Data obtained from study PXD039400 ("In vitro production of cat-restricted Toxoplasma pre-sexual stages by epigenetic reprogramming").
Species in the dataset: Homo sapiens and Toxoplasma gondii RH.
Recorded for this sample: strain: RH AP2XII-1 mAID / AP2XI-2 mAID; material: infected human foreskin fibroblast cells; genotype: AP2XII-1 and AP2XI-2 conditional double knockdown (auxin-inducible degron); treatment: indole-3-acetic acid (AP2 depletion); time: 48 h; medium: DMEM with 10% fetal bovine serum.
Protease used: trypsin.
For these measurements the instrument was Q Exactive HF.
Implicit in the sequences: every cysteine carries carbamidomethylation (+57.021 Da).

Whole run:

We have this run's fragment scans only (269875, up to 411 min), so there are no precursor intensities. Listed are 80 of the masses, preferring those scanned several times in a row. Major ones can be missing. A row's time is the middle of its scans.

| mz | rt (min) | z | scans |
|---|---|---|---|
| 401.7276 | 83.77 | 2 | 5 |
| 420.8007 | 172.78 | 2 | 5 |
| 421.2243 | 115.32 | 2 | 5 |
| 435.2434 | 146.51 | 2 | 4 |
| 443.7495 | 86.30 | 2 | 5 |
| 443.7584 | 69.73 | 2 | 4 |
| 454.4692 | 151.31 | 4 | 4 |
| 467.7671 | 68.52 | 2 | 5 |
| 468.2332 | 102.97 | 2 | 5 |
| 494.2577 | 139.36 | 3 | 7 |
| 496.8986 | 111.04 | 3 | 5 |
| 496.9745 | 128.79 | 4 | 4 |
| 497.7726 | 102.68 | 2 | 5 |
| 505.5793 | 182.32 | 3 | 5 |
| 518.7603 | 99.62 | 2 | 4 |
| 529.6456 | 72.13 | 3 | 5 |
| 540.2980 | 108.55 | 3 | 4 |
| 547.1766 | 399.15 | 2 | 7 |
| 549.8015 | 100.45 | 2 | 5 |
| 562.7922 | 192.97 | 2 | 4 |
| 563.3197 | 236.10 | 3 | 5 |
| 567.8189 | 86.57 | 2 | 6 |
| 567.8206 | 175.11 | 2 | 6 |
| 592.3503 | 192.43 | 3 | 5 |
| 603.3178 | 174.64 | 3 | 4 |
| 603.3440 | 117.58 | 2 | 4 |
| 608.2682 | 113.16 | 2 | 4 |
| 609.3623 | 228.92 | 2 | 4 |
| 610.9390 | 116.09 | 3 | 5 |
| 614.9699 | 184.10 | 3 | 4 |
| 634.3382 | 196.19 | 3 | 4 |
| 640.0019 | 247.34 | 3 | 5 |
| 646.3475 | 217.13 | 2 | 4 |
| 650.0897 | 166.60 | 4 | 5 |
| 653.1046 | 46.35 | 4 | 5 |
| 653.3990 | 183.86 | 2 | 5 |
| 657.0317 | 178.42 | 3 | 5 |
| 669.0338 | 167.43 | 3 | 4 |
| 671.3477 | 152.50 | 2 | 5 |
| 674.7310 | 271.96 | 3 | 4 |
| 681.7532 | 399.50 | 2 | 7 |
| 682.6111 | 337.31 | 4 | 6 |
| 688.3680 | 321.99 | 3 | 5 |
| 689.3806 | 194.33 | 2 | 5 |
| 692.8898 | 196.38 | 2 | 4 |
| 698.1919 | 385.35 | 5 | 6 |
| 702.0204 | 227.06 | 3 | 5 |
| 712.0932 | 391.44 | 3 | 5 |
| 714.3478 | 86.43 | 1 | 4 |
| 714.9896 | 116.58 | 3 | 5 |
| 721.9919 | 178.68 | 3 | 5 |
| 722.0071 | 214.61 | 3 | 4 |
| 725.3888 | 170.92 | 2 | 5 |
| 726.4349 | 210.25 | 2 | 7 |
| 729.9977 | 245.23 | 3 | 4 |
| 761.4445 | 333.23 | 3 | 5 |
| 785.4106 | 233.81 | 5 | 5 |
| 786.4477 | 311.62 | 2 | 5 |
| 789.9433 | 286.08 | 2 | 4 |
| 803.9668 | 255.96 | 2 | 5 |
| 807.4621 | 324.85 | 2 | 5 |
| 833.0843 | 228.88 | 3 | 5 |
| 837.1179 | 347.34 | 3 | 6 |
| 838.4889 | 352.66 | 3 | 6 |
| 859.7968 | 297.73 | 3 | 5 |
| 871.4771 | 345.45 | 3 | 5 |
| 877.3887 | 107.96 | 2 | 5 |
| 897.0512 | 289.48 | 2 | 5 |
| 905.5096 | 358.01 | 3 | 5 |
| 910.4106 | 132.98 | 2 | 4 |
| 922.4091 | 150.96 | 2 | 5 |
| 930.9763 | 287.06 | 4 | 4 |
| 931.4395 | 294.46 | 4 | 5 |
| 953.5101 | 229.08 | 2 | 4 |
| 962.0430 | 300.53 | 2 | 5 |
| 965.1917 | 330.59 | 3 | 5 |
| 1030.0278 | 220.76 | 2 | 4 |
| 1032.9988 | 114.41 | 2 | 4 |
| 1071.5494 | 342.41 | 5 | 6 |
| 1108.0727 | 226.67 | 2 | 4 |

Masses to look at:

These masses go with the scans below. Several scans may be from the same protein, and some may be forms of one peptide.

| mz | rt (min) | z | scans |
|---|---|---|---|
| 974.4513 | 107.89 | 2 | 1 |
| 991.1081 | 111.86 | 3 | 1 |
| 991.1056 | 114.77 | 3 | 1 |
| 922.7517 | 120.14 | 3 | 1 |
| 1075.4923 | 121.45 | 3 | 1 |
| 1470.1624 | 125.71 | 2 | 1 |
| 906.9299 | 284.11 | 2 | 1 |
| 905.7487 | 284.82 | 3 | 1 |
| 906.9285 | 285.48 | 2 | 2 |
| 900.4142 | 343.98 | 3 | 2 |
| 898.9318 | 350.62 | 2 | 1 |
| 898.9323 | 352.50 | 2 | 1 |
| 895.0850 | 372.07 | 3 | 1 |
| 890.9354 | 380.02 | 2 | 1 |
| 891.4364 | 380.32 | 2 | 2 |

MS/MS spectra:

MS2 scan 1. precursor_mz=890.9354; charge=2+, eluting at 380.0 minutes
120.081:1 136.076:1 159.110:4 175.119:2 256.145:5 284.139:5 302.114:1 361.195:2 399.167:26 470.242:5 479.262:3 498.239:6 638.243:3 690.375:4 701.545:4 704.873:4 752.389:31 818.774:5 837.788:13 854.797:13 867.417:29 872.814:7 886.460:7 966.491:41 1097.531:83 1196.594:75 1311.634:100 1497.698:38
Likeliest peptide: SVPWDVMVDMFLWR
Confidence: almost certain
Fragment assignments: 175.119 y1 +R, 361.195 y2 +W, 752.389 y5 +MFL, 867.417 y6 +D, 966.491 y7 +V, 1097.531 y8 +M, 1196.594 y9 +V, 1311.634 y10 +D, 1497.698 y11 +W, 470.242 b4, 256.145 int PW-CO, 284.139 int PW, 302.114 int WD, 399.167 int PWD, 120.081 immonium F

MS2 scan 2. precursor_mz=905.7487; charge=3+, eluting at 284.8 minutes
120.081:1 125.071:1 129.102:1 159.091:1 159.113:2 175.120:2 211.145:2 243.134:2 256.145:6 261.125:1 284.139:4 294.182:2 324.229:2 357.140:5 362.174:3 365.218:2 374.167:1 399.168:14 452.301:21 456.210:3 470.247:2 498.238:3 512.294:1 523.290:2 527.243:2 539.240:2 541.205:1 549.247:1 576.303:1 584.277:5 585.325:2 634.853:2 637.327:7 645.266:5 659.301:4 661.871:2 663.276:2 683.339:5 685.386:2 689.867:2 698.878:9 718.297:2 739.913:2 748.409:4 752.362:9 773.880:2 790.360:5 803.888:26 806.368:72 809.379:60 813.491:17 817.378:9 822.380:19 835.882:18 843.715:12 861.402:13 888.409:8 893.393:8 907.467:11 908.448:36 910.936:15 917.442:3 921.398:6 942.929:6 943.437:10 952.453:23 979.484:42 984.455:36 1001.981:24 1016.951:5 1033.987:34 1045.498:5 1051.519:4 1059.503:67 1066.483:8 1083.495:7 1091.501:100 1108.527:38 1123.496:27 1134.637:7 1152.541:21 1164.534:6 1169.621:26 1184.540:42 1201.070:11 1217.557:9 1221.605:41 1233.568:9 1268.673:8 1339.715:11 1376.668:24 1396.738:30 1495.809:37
Likeliest peptide: SVPWDVM[Oxidation]VDM[Oxidation]FLWRDPEEFER
Confidence: highly likely
Fragment assignments: 175.120 y1 +R, 806.368 y6, 921.398 y7 +D, 1376.668 y10 +LWR, 835.882 y12^2+ +M[Oxidation]F, 893.393 y13^2+ +D, 942.929 y14^2+ +V, 1123.496 y17^2+ +DVM[Oxidation], 843.715 y19^3+ +PW, 470.247 b4, 1059.503 y8-H2O, 803.888 y12-CH4SO^2+, 861.402 y13-CH4SO^2+, 910.936 y14-CH4SO^2+, 1091.501 y17-CH4SO^2+, 159.113 a2, 120.081 immonium F, 159.091 immonium W, 943.437 y14^2+ isotope
Probable co-eluting peptide: KPLLPYTPGSDVAGVIEAVGDNASAFK, charge 3, m/z 906.15; its peaks: 294.182 y2, 365.218 y3, 523.290 y5, 637.327 y6, 752.362 y7, 809.379 y8, 813.491 b7, 908.448 y9, 979.484 y10, 1108.527 y11, 1169.621 b11, 1221.605 y12, 1396.738 b14, 1495.809 b15

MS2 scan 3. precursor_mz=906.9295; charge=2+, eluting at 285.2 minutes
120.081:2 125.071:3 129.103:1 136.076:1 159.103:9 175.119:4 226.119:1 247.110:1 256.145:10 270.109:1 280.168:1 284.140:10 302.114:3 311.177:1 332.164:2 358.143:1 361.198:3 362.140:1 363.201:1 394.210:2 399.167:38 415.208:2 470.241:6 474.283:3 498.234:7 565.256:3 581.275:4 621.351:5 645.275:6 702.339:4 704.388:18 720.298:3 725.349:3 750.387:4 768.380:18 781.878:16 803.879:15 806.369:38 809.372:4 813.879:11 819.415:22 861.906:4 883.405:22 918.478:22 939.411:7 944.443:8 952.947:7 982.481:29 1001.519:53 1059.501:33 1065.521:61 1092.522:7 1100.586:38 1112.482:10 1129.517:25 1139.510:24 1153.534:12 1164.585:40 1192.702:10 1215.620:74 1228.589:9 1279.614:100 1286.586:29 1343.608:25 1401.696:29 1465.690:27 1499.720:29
Relative to scan 1, the neutral mass is about 31.99 Da heavier. Recurring here: that scan's b4, y1 and y2. Shifted by that mass: scan 1's y8 to 1129.517, y9 to 1228.589, y10 to 1343.608.
Likeliest peptide: SVPWDVM[Oxidation]VDM[Oxidation]FLWR
Confidence: almost certain
Fragment assignments: 175.119 y1 +R, 361.198 y2 +W, 474.283 y3 +L, 621.351 y4 +F, 768.380 y5 +M[Oxidation], 883.405 y6 +D, 982.481 y7 +V, 1129.517 y8 +M[Oxidation], 565.256 y8^2+, 1228.589 y9 +V, 1343.608 y10 +D, 813.879 y12^2+ +PW, 470.241 b4, 704.388 y5-CH4SO, 819.415 y6-CH4SO, 918.478 y7-CH4SO, 1065.521 y8-CH4SO, 1112.482 y8-NH3, 1164.585 y9-CH4SO, 1279.614 y10-CH4SO, 1465.690 y11-CH4SO, 781.878 y12-CH4SO^2+, 120.081 immonium F

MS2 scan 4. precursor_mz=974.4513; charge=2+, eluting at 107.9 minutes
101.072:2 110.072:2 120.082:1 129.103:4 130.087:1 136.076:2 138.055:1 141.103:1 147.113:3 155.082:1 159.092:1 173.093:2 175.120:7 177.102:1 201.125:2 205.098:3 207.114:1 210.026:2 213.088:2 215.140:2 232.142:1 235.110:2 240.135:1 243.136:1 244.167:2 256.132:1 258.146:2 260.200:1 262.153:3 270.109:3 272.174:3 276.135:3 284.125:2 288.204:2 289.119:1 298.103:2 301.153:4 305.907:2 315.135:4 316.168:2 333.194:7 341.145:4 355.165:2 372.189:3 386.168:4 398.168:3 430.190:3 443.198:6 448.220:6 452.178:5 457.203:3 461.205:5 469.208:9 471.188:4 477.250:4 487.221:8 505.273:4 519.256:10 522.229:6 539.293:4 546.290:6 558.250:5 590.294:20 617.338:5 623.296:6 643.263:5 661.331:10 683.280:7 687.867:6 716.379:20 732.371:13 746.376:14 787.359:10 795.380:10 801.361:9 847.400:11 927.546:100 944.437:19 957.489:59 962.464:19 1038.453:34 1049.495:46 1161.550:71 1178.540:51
Likeliest peptide: TAQADATQWGADAAAADWK
Confidence: almost certain
Fragment assignments: 147.113 y1 +K, 333.194 y2 +W, 448.220 y3 +D, 519.256 y4 +A, 590.294 y5 +A, 661.331 y6 +A, 732.371 y7 +A, 847.400 y8 +D, 1161.550 y11 +WGA, 173.093 b2 +TA, 301.153 b3 +Q, 372.189 b4 +A, 487.221 b5 +D, 558.250 b6 +A, 787.359 b8 +TQ, 129.103 y1-H2O, 130.087 y1-NH3, 316.168 y2-NH3, 155.082 b2-H2O, 284.125 b3-NH3, 355.165 b4-NH3, 469.208 b5-H2O, 386.168 int AQAD, 101.072 immonium Q, 159.092 immonium W

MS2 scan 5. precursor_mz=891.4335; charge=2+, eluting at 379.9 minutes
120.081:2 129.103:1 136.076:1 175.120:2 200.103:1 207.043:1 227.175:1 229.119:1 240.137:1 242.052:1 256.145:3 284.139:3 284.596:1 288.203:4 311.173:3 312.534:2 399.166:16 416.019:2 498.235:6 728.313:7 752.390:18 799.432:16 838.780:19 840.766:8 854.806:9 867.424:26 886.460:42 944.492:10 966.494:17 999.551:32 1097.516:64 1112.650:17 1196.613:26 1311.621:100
Likeliest peptide: SVPWDVMVDMFLWR as its M+1 isotope
Confidence: almost certain
Fragment assignments: 175.120 y1 +R, 752.390 y5, 867.424 y6 +D, 966.494 y7 +V, 1097.516 y8 +M, 1196.613 y9 +V, 1311.621 y10 +D, 256.145 int PW-CO, 284.139 int PW, 399.166 int PWD, 498.235 int VPWD, 120.081 immonium F

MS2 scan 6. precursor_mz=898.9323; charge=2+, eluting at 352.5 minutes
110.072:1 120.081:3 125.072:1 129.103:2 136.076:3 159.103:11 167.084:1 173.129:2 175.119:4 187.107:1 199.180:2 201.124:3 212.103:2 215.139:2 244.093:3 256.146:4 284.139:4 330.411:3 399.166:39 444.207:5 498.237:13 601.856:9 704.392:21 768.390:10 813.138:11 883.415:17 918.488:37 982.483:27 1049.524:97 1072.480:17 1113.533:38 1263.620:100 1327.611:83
Against scan 3, the neutral mass is about 15.99 Da lighter. Recurring here: that scan's y1, y5, y6 and y7. Shifted by that mass: scan 3's y8 to 1113.533, y10 to 1327.611.
Likeliest peptide: SVPWDVMVDM[Oxidation]FLWR
Confidence: almost certain
Fragment assignments: 175.119 y1 +R, 768.390 y5, 883.415 y6 +D, 982.483 y7 +V, 1113.533 y8 +M, 1327.611 y10 +DV, 187.107 b2 +SV, 704.392 y5-CH4SO, 918.488 y7-CH4SO, 1049.524 y8-CH4SO, 1263.620 y10-CH4SO, 399.166 int PWD, 498.237 int VPWD, 120.081 immonium F

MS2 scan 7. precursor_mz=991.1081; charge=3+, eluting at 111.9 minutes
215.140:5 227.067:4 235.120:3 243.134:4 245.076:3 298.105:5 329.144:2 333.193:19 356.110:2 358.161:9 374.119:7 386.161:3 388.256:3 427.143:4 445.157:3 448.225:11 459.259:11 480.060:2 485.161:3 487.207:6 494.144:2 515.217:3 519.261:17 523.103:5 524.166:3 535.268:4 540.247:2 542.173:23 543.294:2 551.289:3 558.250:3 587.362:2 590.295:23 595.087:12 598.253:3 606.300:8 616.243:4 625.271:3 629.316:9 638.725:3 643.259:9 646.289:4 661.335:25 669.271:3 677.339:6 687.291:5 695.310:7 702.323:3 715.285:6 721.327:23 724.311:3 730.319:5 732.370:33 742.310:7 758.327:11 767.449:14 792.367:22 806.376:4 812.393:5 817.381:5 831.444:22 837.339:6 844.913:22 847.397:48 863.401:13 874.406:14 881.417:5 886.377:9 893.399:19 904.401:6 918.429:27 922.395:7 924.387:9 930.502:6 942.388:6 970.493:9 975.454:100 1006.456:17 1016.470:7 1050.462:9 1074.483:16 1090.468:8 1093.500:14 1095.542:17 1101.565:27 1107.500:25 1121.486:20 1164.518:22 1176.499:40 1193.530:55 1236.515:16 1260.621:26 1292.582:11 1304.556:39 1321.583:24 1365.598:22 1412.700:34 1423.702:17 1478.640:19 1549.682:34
Compared with scan 4, the neutral mass is about 1023.41 Da heavier. The peaks in common include that scan's y2, y3, y4, y5, y6, y7 and y8.
Likeliest peptide: LEDEEAAPHTAQADATQW[Dioxidation]GADAAAADWK
Confidence: highly likely
Fragment assignments: 333.193 y2 +WK, 448.225 y3 +D, 519.261 y4 +A, 590.295 y5 +A, 661.335 y6 +A, 732.370 y7 +A, 847.397 y8 +D, 918.429 y9 +A, 975.454 y10 +G, 1193.530 y11 +W[Dioxidation], 1321.583 y12 +Q, 904.401 y17^2+, 1107.500 y21^2+, 243.134 b2 +LE, 358.161 b3 +D, 487.207 b4 +E, 616.243 b5 +E, 687.291 b6 +A, 758.327 b7 +A, 1093.500 b10 +PHT, 1164.518 b11 +A, 1292.582 b12 +Q, 1478.640 b14 +AD, 1549.682 b15 +A, 1176.499 y11-NH3, 1304.556 y12-NH3, 1050.462 y20-NH3^2+, 669.271 b6-H2O, 215.140 a2, 227.067 int ED-H2O, 235.120 int PH, 245.076 int ED, 329.144 int ADAA, 356.110 int EDE-H2O, 374.119 int EDE, 445.157 int DEEA, 535.268 int PHTAQ, 606.300 int PHTAQA

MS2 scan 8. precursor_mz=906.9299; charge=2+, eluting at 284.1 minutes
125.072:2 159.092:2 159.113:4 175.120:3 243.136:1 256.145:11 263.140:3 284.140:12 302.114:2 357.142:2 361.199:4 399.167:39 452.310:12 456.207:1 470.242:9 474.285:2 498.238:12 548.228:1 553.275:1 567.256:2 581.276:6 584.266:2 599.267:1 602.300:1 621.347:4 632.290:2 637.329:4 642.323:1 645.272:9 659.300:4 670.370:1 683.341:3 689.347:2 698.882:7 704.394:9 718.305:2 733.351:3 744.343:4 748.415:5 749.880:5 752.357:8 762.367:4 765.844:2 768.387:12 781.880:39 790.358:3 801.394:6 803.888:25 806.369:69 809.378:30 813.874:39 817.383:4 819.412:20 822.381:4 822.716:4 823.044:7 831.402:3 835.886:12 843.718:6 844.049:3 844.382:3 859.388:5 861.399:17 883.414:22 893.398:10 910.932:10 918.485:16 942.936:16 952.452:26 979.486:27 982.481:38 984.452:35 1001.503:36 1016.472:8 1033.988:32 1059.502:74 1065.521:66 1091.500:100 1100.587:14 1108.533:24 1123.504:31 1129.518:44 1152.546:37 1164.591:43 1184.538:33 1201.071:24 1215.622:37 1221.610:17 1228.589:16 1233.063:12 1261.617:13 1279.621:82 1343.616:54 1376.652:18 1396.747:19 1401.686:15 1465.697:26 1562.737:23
The same precursor as scan 3. Recurring here: that scan's y4, y5, y6, y7, y8, y9, y10 and y12^2+.
Likeliest peptide: SVPWDVM[Oxidation]VDM[Oxidation]FLWR
Confidence: almost certain
Fragment assignments: 175.120 y1 +R, 361.199 y2 +W, 474.285 y3 +L, 621.347 y4 +F, 768.387 y5 +M[Oxidation], 883.414 y6 +D, 982.481 y7 +V, 1129.518 y8 +M[Oxidation], 1228.589 y9 +V, 1343.616 y10 +D, 813.874 y12^2+ +PW, 470.242 b4, 704.394 y5-CH4SO, 819.412 y6-CH4SO, 918.485 y7-CH4SO, 1065.521 y8-CH4SO, 1164.591 y9-CH4SO, 1279.621 y10-CH4SO, 1465.697 y11-CH4SO, 781.880 y12-CH4SO^2+, 567.256 b5-H2O, 159.113 a2, 159.092 immonium W
Probable co-eluting peptide: KPLLPYTPGSDVAGVIEAVGDNASAFK, charge 3, m/z 906.15; its peaks: 637.329 y6, 752.357 y7, 809.378 y8, 979.486 y10, 1108.533 y11, 1221.610 y12, 1396.747 b14

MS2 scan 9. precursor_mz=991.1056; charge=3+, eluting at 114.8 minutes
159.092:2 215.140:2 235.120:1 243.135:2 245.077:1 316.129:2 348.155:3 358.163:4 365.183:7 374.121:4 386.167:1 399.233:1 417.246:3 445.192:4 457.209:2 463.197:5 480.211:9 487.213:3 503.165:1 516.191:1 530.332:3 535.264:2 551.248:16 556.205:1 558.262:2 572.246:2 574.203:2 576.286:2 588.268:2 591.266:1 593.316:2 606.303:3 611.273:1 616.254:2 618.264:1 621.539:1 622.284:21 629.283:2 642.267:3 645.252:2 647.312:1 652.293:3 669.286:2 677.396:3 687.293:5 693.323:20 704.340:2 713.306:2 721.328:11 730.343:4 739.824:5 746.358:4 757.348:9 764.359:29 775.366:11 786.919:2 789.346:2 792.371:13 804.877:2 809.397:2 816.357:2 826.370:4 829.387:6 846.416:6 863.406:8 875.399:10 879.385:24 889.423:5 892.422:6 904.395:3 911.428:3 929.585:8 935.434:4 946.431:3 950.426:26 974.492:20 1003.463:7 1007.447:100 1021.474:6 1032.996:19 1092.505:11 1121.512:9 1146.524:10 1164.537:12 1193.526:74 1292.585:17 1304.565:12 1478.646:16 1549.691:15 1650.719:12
Same precursor as scan 7, but 3 min later. A modification may sit on another residue here, which would move the fragments between the two sites. The peaks in common include scan 7's b5, b6, b11, b12, b14, b15, y11 and y17^2+.
Likeliest peptide: LEDEEAAPHTAQADATQWGADAAAADW[Dioxidation]K
Confidence: highly likely
Fragment assignments: 365.183 y2 +W[Dioxidation]K, 480.211 y3 +D, 551.248 y4 +A, 622.284 y5 +A, 693.323 y6 +A, 764.359 y7 +A, 879.385 y8 +D, 950.426 y9 +A, 1007.447 y10 +G, 1193.526 y11 +W, 904.395 y17^2+, 243.135 b2 +LE, 358.163 b3 +D, 487.213 b4 +E, 616.254 b5 +E, 687.293 b6 +A, 1164.537 b11, 1292.585 b12 +Q, 1478.646 b14 +AD, 739.824 b14^2+, 1549.691 b15 +A, 1650.719 b16 +T, 348.155 y2-NH3, 746.358 y7-H2O, 588.268 y11-H2O^2+, 1304.565 y12-NH3, 652.293 y12-H2O^2+, 669.286 b6-H2O, 1146.524 b11-H2O, 215.140 a2, 235.120 int PH, 245.077 int ED, 374.121 int EDE, 386.167 int AQAD, 503.165 int EDEE, 535.264 int PHTAQ, 606.303 int PHTAQA, 159.092 immonium W

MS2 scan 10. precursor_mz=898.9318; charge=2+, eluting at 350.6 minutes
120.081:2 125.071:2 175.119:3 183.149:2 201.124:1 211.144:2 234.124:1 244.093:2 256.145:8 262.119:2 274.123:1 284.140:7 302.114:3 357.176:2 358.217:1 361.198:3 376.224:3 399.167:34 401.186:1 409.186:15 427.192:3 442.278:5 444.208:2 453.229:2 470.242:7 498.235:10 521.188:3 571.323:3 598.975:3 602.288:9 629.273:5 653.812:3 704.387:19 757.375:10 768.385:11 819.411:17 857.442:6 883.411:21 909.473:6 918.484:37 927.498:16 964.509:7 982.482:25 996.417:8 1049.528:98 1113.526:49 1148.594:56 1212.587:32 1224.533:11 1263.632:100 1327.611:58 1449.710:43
Same precursor as scan 6, but 2 min earlier. Recurring here: that scan's y1, y5, y6, y7, y8 and y10.
Likeliest peptide: SVPWDVMVDM[Oxidation]FLWR
Confidence: almost certain
Fragment assignments: 175.119 y1 +R, 361.198 y2 +W, 768.385 y5 +M[Oxidation]FL, 883.411 y6 +D, 982.482 y7 +V, 1113.526 y8 +M, 1212.587 y9 +V, 1327.611 y10 +D, 470.242 b4, 704.387 y5-CH4SO, 819.411 y6-CH4SO, 918.484 y7-CH4SO, 1049.528 y8-CH4SO, 1148.594 y9-CH4SO, 399.167 int PWD, 498.235 int VPWD, 629.273 int PWDVM, 120.081 immonium F

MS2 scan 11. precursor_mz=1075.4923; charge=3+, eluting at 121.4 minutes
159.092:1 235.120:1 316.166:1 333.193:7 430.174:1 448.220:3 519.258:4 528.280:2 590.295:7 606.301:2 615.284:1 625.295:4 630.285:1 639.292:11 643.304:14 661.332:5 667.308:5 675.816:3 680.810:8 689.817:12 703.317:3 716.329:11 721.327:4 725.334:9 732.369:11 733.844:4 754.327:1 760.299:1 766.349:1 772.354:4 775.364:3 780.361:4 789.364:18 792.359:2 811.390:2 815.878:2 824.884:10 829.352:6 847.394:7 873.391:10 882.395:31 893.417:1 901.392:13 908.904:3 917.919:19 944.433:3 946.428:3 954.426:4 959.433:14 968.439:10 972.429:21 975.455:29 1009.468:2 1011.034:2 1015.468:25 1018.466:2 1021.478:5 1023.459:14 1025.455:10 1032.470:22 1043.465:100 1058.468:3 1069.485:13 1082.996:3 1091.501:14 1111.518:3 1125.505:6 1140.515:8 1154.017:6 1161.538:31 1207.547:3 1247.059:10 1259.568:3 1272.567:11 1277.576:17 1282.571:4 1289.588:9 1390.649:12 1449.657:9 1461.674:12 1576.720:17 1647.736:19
Compared with scan 4, the neutral mass is about 1276.57 Da heavier. Shared peaks include that scan's y2, y3, y4, y5, y6, y7, y8 and y11. Moved by the same mass: that scan's b2 to 1449.657 (b13 here).
Likeliest peptide: ERLEDEEAAPHTAQADATQWGADAAAADWK
Confidence: almost certain
Fragment assignments: 333.193 y2 +WK, 448.220 y3 +D, 519.258 y4 +A, 590.295 y5 +A, 661.332 y6 +A, 732.369 y7 +A, 847.394 y8 +D, 975.455 y10 +GA, 1161.538 y11 +W, 1289.588 y12 +Q, 1390.649 y13 +T, 1461.674 y14 +A, 1576.720 y15 +D, 1647.736 y16 +A, 1091.501 y21^2+, 528.280 b4, 643.304 b5 +D, 772.354 b6 +E, 901.392 b7 +E, 972.429 b8 +A, 1043.465 b9 +A, 1140.515 b10 +P, 1277.576 b11 +H, 639.292 b11^2+, 689.817 b12^2+ +T, 1449.657 b13 +A, 725.334 b13^2+, 789.364 b14^2+ +Q, 824.884 b15^2+ +A, 882.395 b16^2+ +D, 917.919 b17^2+ +A, 968.439 b18^2+ +T, 1032.470 b19^2+ +Q, 1125.505 b20^2+ +W, 1154.017 b21^2+ +G, 1247.059 b23^2+ +AD, 1282.571 b24^2+ +A, 316.166 y2-NH3, 1272.567 y12-NH3, 1082.996 y21-NH3^2+, 625.295 b5-H2O, 954.426 b8-H2O, 1025.455 b9-H2O, 1259.568 b11-H2O, 630.285 b11-H2O^2+, 680.810 b12-H2O^2+, 716.329 b13-H2O^2+, 780.361 b14-H2O^2+, 815.878 b15-H2O^2+, 873.391 b16-H2O^2+, 908.904 b17-H2O^2+, 959.433 b18-H2O^2+, 1023.459 b19-H2O^2+, 944.433 a8, 1015.468 a9, 1069.485 prec-H2O^3+, 235.120 int PH, 430.174 int WGAD, 606.301 int PHTAQA, 159.092 immonium W

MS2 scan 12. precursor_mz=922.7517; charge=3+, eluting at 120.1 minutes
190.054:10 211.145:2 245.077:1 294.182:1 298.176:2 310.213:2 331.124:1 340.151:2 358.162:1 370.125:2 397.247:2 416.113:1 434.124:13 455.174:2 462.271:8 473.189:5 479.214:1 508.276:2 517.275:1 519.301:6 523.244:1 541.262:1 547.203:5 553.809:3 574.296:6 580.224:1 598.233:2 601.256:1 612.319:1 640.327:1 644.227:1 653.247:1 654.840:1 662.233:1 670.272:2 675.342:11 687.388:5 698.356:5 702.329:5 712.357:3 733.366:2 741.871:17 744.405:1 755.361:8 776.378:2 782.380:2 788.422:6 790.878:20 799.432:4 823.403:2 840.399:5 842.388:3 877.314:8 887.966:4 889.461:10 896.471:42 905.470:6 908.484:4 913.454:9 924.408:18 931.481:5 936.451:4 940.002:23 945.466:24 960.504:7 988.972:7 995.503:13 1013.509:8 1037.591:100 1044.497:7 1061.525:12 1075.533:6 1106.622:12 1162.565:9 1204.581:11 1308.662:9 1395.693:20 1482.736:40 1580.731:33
Likeliest peptide: no reliable match

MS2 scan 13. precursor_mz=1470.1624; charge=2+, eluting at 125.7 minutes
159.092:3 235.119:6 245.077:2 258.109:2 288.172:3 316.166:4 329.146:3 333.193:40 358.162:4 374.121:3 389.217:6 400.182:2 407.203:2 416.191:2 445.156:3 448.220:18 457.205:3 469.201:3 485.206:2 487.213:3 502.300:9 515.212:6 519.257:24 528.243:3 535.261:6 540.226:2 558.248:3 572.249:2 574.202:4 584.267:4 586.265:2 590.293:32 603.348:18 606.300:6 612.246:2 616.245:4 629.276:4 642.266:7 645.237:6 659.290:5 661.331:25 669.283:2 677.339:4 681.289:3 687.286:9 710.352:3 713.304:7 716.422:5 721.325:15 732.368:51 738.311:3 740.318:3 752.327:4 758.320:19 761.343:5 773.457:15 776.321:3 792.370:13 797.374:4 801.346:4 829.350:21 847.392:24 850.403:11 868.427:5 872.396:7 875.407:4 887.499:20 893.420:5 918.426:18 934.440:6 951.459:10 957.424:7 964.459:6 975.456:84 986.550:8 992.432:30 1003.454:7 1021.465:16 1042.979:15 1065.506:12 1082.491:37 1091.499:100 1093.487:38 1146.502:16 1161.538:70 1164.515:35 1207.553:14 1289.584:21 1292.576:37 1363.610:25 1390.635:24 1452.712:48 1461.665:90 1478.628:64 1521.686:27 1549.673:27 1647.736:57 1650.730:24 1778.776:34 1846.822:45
Against scan 9, the neutral mass is about 31.98 Da lighter. The peaks in common include scan 9's b4, b5, b6, b11, b12, b14, b15 and b16. Moved by the same mass: scan 9's y2 to 333.193, y3 to 448.220, y4 to 519.257, y5 to 590.293, y6 to 661.331.
Likeliest peptide: LEDEEAAPHTAQADATQWGADAAAADWK
Confidence: almost certain
Fragment assignments: 333.193 y2 +WK, 448.220 y3 +D, 519.257 y4 +A, 590.293 y5 +A, 661.331 y6 +A, 732.368 y7 +A, 847.392 y8 +D, 918.426 y9 +A, 975.456 y10 +G, 1161.538 y11 +W, 1289.584 y12 +Q, 1390.635 y13 +T, 1461.665 y14 +A, 1647.736 y16 +AD, 1846.822 y18 +AQ, 1042.979 y20^2+ +HT, 1091.499 y21^2+ +P, 358.162 b3 +LED, 487.213 b4 +E, 616.245 b5 +E, 687.286 b6 +A, 758.320 b7 +A, 992.432 b9 +PH, 1093.487 b10 +T, 1164.515 b11 +A, 1292.576 b12 +Q, 1363.610 b13 +A, 1478.628 b14 +D, 1549.673 b15 +A, 1650.730 b16 +T, 1778.776 b17 +Q, 316.166 y2-NH3, 1082.491 y21-H2O^2+, 469.201 b4-H2O, 669.283 b6-H2O, 740.318 b7-H2O, 1146.502 b11-H2O, 659.290 a6, 1521.686 a15, 235.119 int PH, 245.077 int ED, 258.109 int ADA, 329.146 int ADAA, 374.121 int EDE, 407.203 int APHT, 416.191 int TQW, 445.156 int DEEA, 535.261 int PHTAQ, 606.300 int PHTAQA, 159.092 immonium W

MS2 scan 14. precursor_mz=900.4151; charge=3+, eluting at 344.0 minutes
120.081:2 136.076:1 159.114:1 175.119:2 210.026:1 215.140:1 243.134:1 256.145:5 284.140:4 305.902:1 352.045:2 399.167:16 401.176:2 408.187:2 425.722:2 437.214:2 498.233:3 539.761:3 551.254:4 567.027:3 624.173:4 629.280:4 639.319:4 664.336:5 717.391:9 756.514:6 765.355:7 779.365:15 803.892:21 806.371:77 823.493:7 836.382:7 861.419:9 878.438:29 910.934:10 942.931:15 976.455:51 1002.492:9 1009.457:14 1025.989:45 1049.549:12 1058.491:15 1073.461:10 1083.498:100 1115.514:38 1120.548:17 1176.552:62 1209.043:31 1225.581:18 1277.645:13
Against scan 2, this peptide measures about 16.00 Da lighter. The peaks in common include scan 2's y1, y6 and y14^2+. Shifted by that mass, divided by the ion's charge: scan 2's y17^2+ to 1115.514.
Likeliest peptide: SVPWDVMVDM[Oxidation]FLWRDPEEFER
Confidence: about even
Fragment assignments: 175.119 y1 +R, 806.371 y6, 942.931 y14^2+, 1115.514 y17^2+ +DVM, 910.934 y14-CH4SO^2+, 1083.498 y17-CH4SO^2+, 159.114 a2, 120.081 immonium F

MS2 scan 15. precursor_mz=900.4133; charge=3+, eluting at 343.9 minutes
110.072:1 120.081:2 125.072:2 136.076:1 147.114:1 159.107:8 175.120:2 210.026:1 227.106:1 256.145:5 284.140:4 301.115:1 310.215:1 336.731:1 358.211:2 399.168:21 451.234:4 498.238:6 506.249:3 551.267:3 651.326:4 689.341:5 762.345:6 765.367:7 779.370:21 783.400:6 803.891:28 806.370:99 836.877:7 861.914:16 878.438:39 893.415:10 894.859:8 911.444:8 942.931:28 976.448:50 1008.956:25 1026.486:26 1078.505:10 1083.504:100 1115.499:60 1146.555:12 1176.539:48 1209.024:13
Relative to scan 2, the neutral mass is about 16.01 Da lighter. Recurring here: scan 2's y1, y6 and y14^2+. Shifted by that mass, divided by the ion's charge: that scan's y17^2+ to 1115.499.
Likeliest peptide: SVPWDVMVDM[Oxidation]FLWRDPEEFER
Confidence: highly likely
Fragment assignments: 175.120 y1 +R, 451.234 y3 +FE, 806.370 y6 +PEE, 893.415 y13^2+, 942.931 y14^2+ +V, 1115.499 y17^2+ +DVM, 1083.504 y17-CH4SO^2+, 399.168 int PWD, 498.238 int VPWD, 120.081 immonium F

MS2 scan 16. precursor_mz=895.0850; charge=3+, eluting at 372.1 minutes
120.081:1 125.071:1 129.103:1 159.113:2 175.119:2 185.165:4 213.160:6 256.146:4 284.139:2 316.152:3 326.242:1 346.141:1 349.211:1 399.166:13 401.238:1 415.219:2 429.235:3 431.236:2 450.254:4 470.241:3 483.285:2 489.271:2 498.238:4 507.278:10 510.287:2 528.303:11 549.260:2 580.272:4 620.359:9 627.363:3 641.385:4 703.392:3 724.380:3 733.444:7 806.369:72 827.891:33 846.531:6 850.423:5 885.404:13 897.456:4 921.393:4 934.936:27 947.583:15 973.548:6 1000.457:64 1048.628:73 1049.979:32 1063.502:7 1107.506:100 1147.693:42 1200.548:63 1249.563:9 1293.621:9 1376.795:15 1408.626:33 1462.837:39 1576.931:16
Against scan 15, this peptide measures about 15.98 Da lighter. The peaks in common include that scan's y1 and y6. Moved by the same mass, divided by the ion's charge: that scan's y13^2+ to 885.404, y14^2+ to 934.936, y17^2+ to 1107.506.
Likeliest peptide: SVPWDVMVDMFLWRDPEEFER
Confidence: almost certain
Fragment assignments: 175.119 y1 +R, 580.272 y4 +EFE, 806.369 y6 +PE, 921.393 y7 +D, 827.891 y12^2+, 885.404 y13^2+ +D, 934.936 y14^2+ +V, 1000.457 y15^2+ +M, 1049.979 y16^2+ +V, 1107.506 y17^2+ +D, 1200.548 y18^2+ +W, 470.241 b4, 159.113 a2, 256.146 int PW-CO, 284.139 int PW, 346.141 int DVM, 399.166 int PWD, 498.238 int VPWD, 120.081 immonium F
Probable co-eluting peptide: IVISDLVTTLLLGTTTK, charge 2, m/z 894.54; its peaks: 213.160 b2, 326.242 b3, 349.211 y3, 450.254 y4, 507.278 y5, 528.303 b5, 620.359 y6, 641.385 b6, 733.444 y7, 846.531 y8, 947.583 y9, 1048.628 y10, 1147.693 y11, 1462.837 y14

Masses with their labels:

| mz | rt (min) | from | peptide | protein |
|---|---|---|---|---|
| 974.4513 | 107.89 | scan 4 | TAQADATQWGADAAAADWK | Small ribosomal subunit protein uS2 (Q8MPF7) |
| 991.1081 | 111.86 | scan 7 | LEDEEAAPHTAQADATQW[Dioxidation]GADAAAADWK | Small ribosomal subunit protein uS2 (Q8MPF7) |
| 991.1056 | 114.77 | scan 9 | LEDEEAAPHTAQADATQWGADAAAADW[Dioxidation]K | Small ribosomal subunit protein uS2 (Q8MPF7) |
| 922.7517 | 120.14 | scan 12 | no label | - |
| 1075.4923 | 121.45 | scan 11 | ERLEDEEAAPHTAQADATQWGADAAAADWK | Small ribosomal subunit protein uS2 (Q8MPF7) |
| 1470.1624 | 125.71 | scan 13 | LEDEEAAPHTAQADATQWGADAAAADWK | Small ribosomal subunit protein uS2 (Q8MPF7) |
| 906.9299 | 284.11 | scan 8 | SVPWDVM[Oxidation]VDM[Oxidation]FLWR | Small ribosomal subunit protein uS2 (Q8MPF7) |
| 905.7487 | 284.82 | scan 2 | SVPWDVM[Oxidation]VDM[Oxidation]FLWRDPEEFER | Small ribosomal subunit protein uS2 (Q8MPF7) |
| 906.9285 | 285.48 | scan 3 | SVPWDVM[Oxidation]VDM[Oxidation]FLWR | Small ribosomal subunit protein uS2 (Q8MPF7) |
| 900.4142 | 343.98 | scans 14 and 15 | SVPWDVMVDM[Oxidation]FLWRDPEEFER | Small ribosomal subunit protein uS2 (Q8MPF7) |
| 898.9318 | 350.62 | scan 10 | SVPWDVMVDM[Oxidation]FLWR | Small ribosomal subunit protein uS2 (Q8MPF7) |
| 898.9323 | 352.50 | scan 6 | SVPWDVMVDM[Oxidation]FLWR | Small ribosomal subunit protein uS2 (Q8MPF7) |
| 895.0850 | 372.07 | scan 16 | SVPWDVMVDMFLWRDPEEFER | Small ribosomal subunit protein uS2 (Q8MPF7) |
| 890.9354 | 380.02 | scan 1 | SVPWDVMVDMFLWR | Small ribosomal subunit protein uS2 (Q8MPF7) |
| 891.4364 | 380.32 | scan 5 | SVPWDVMVDMFLWR as its M+1 isotope | Small ribosomal subunit protein uS2 (Q8MPF7) |

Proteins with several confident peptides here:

- Scans 1, 2, 3, 4, 5, 6, 7, 8, 9, 10, 11, 13, 15 and 16: 5 peptides of Small ribosomal subunit protein uS2 (Q8MPF7, Toxoplasma gondii). These scans cover residues 194-214 and 216-245 of its 287 residues. Scan 14 may belong here too.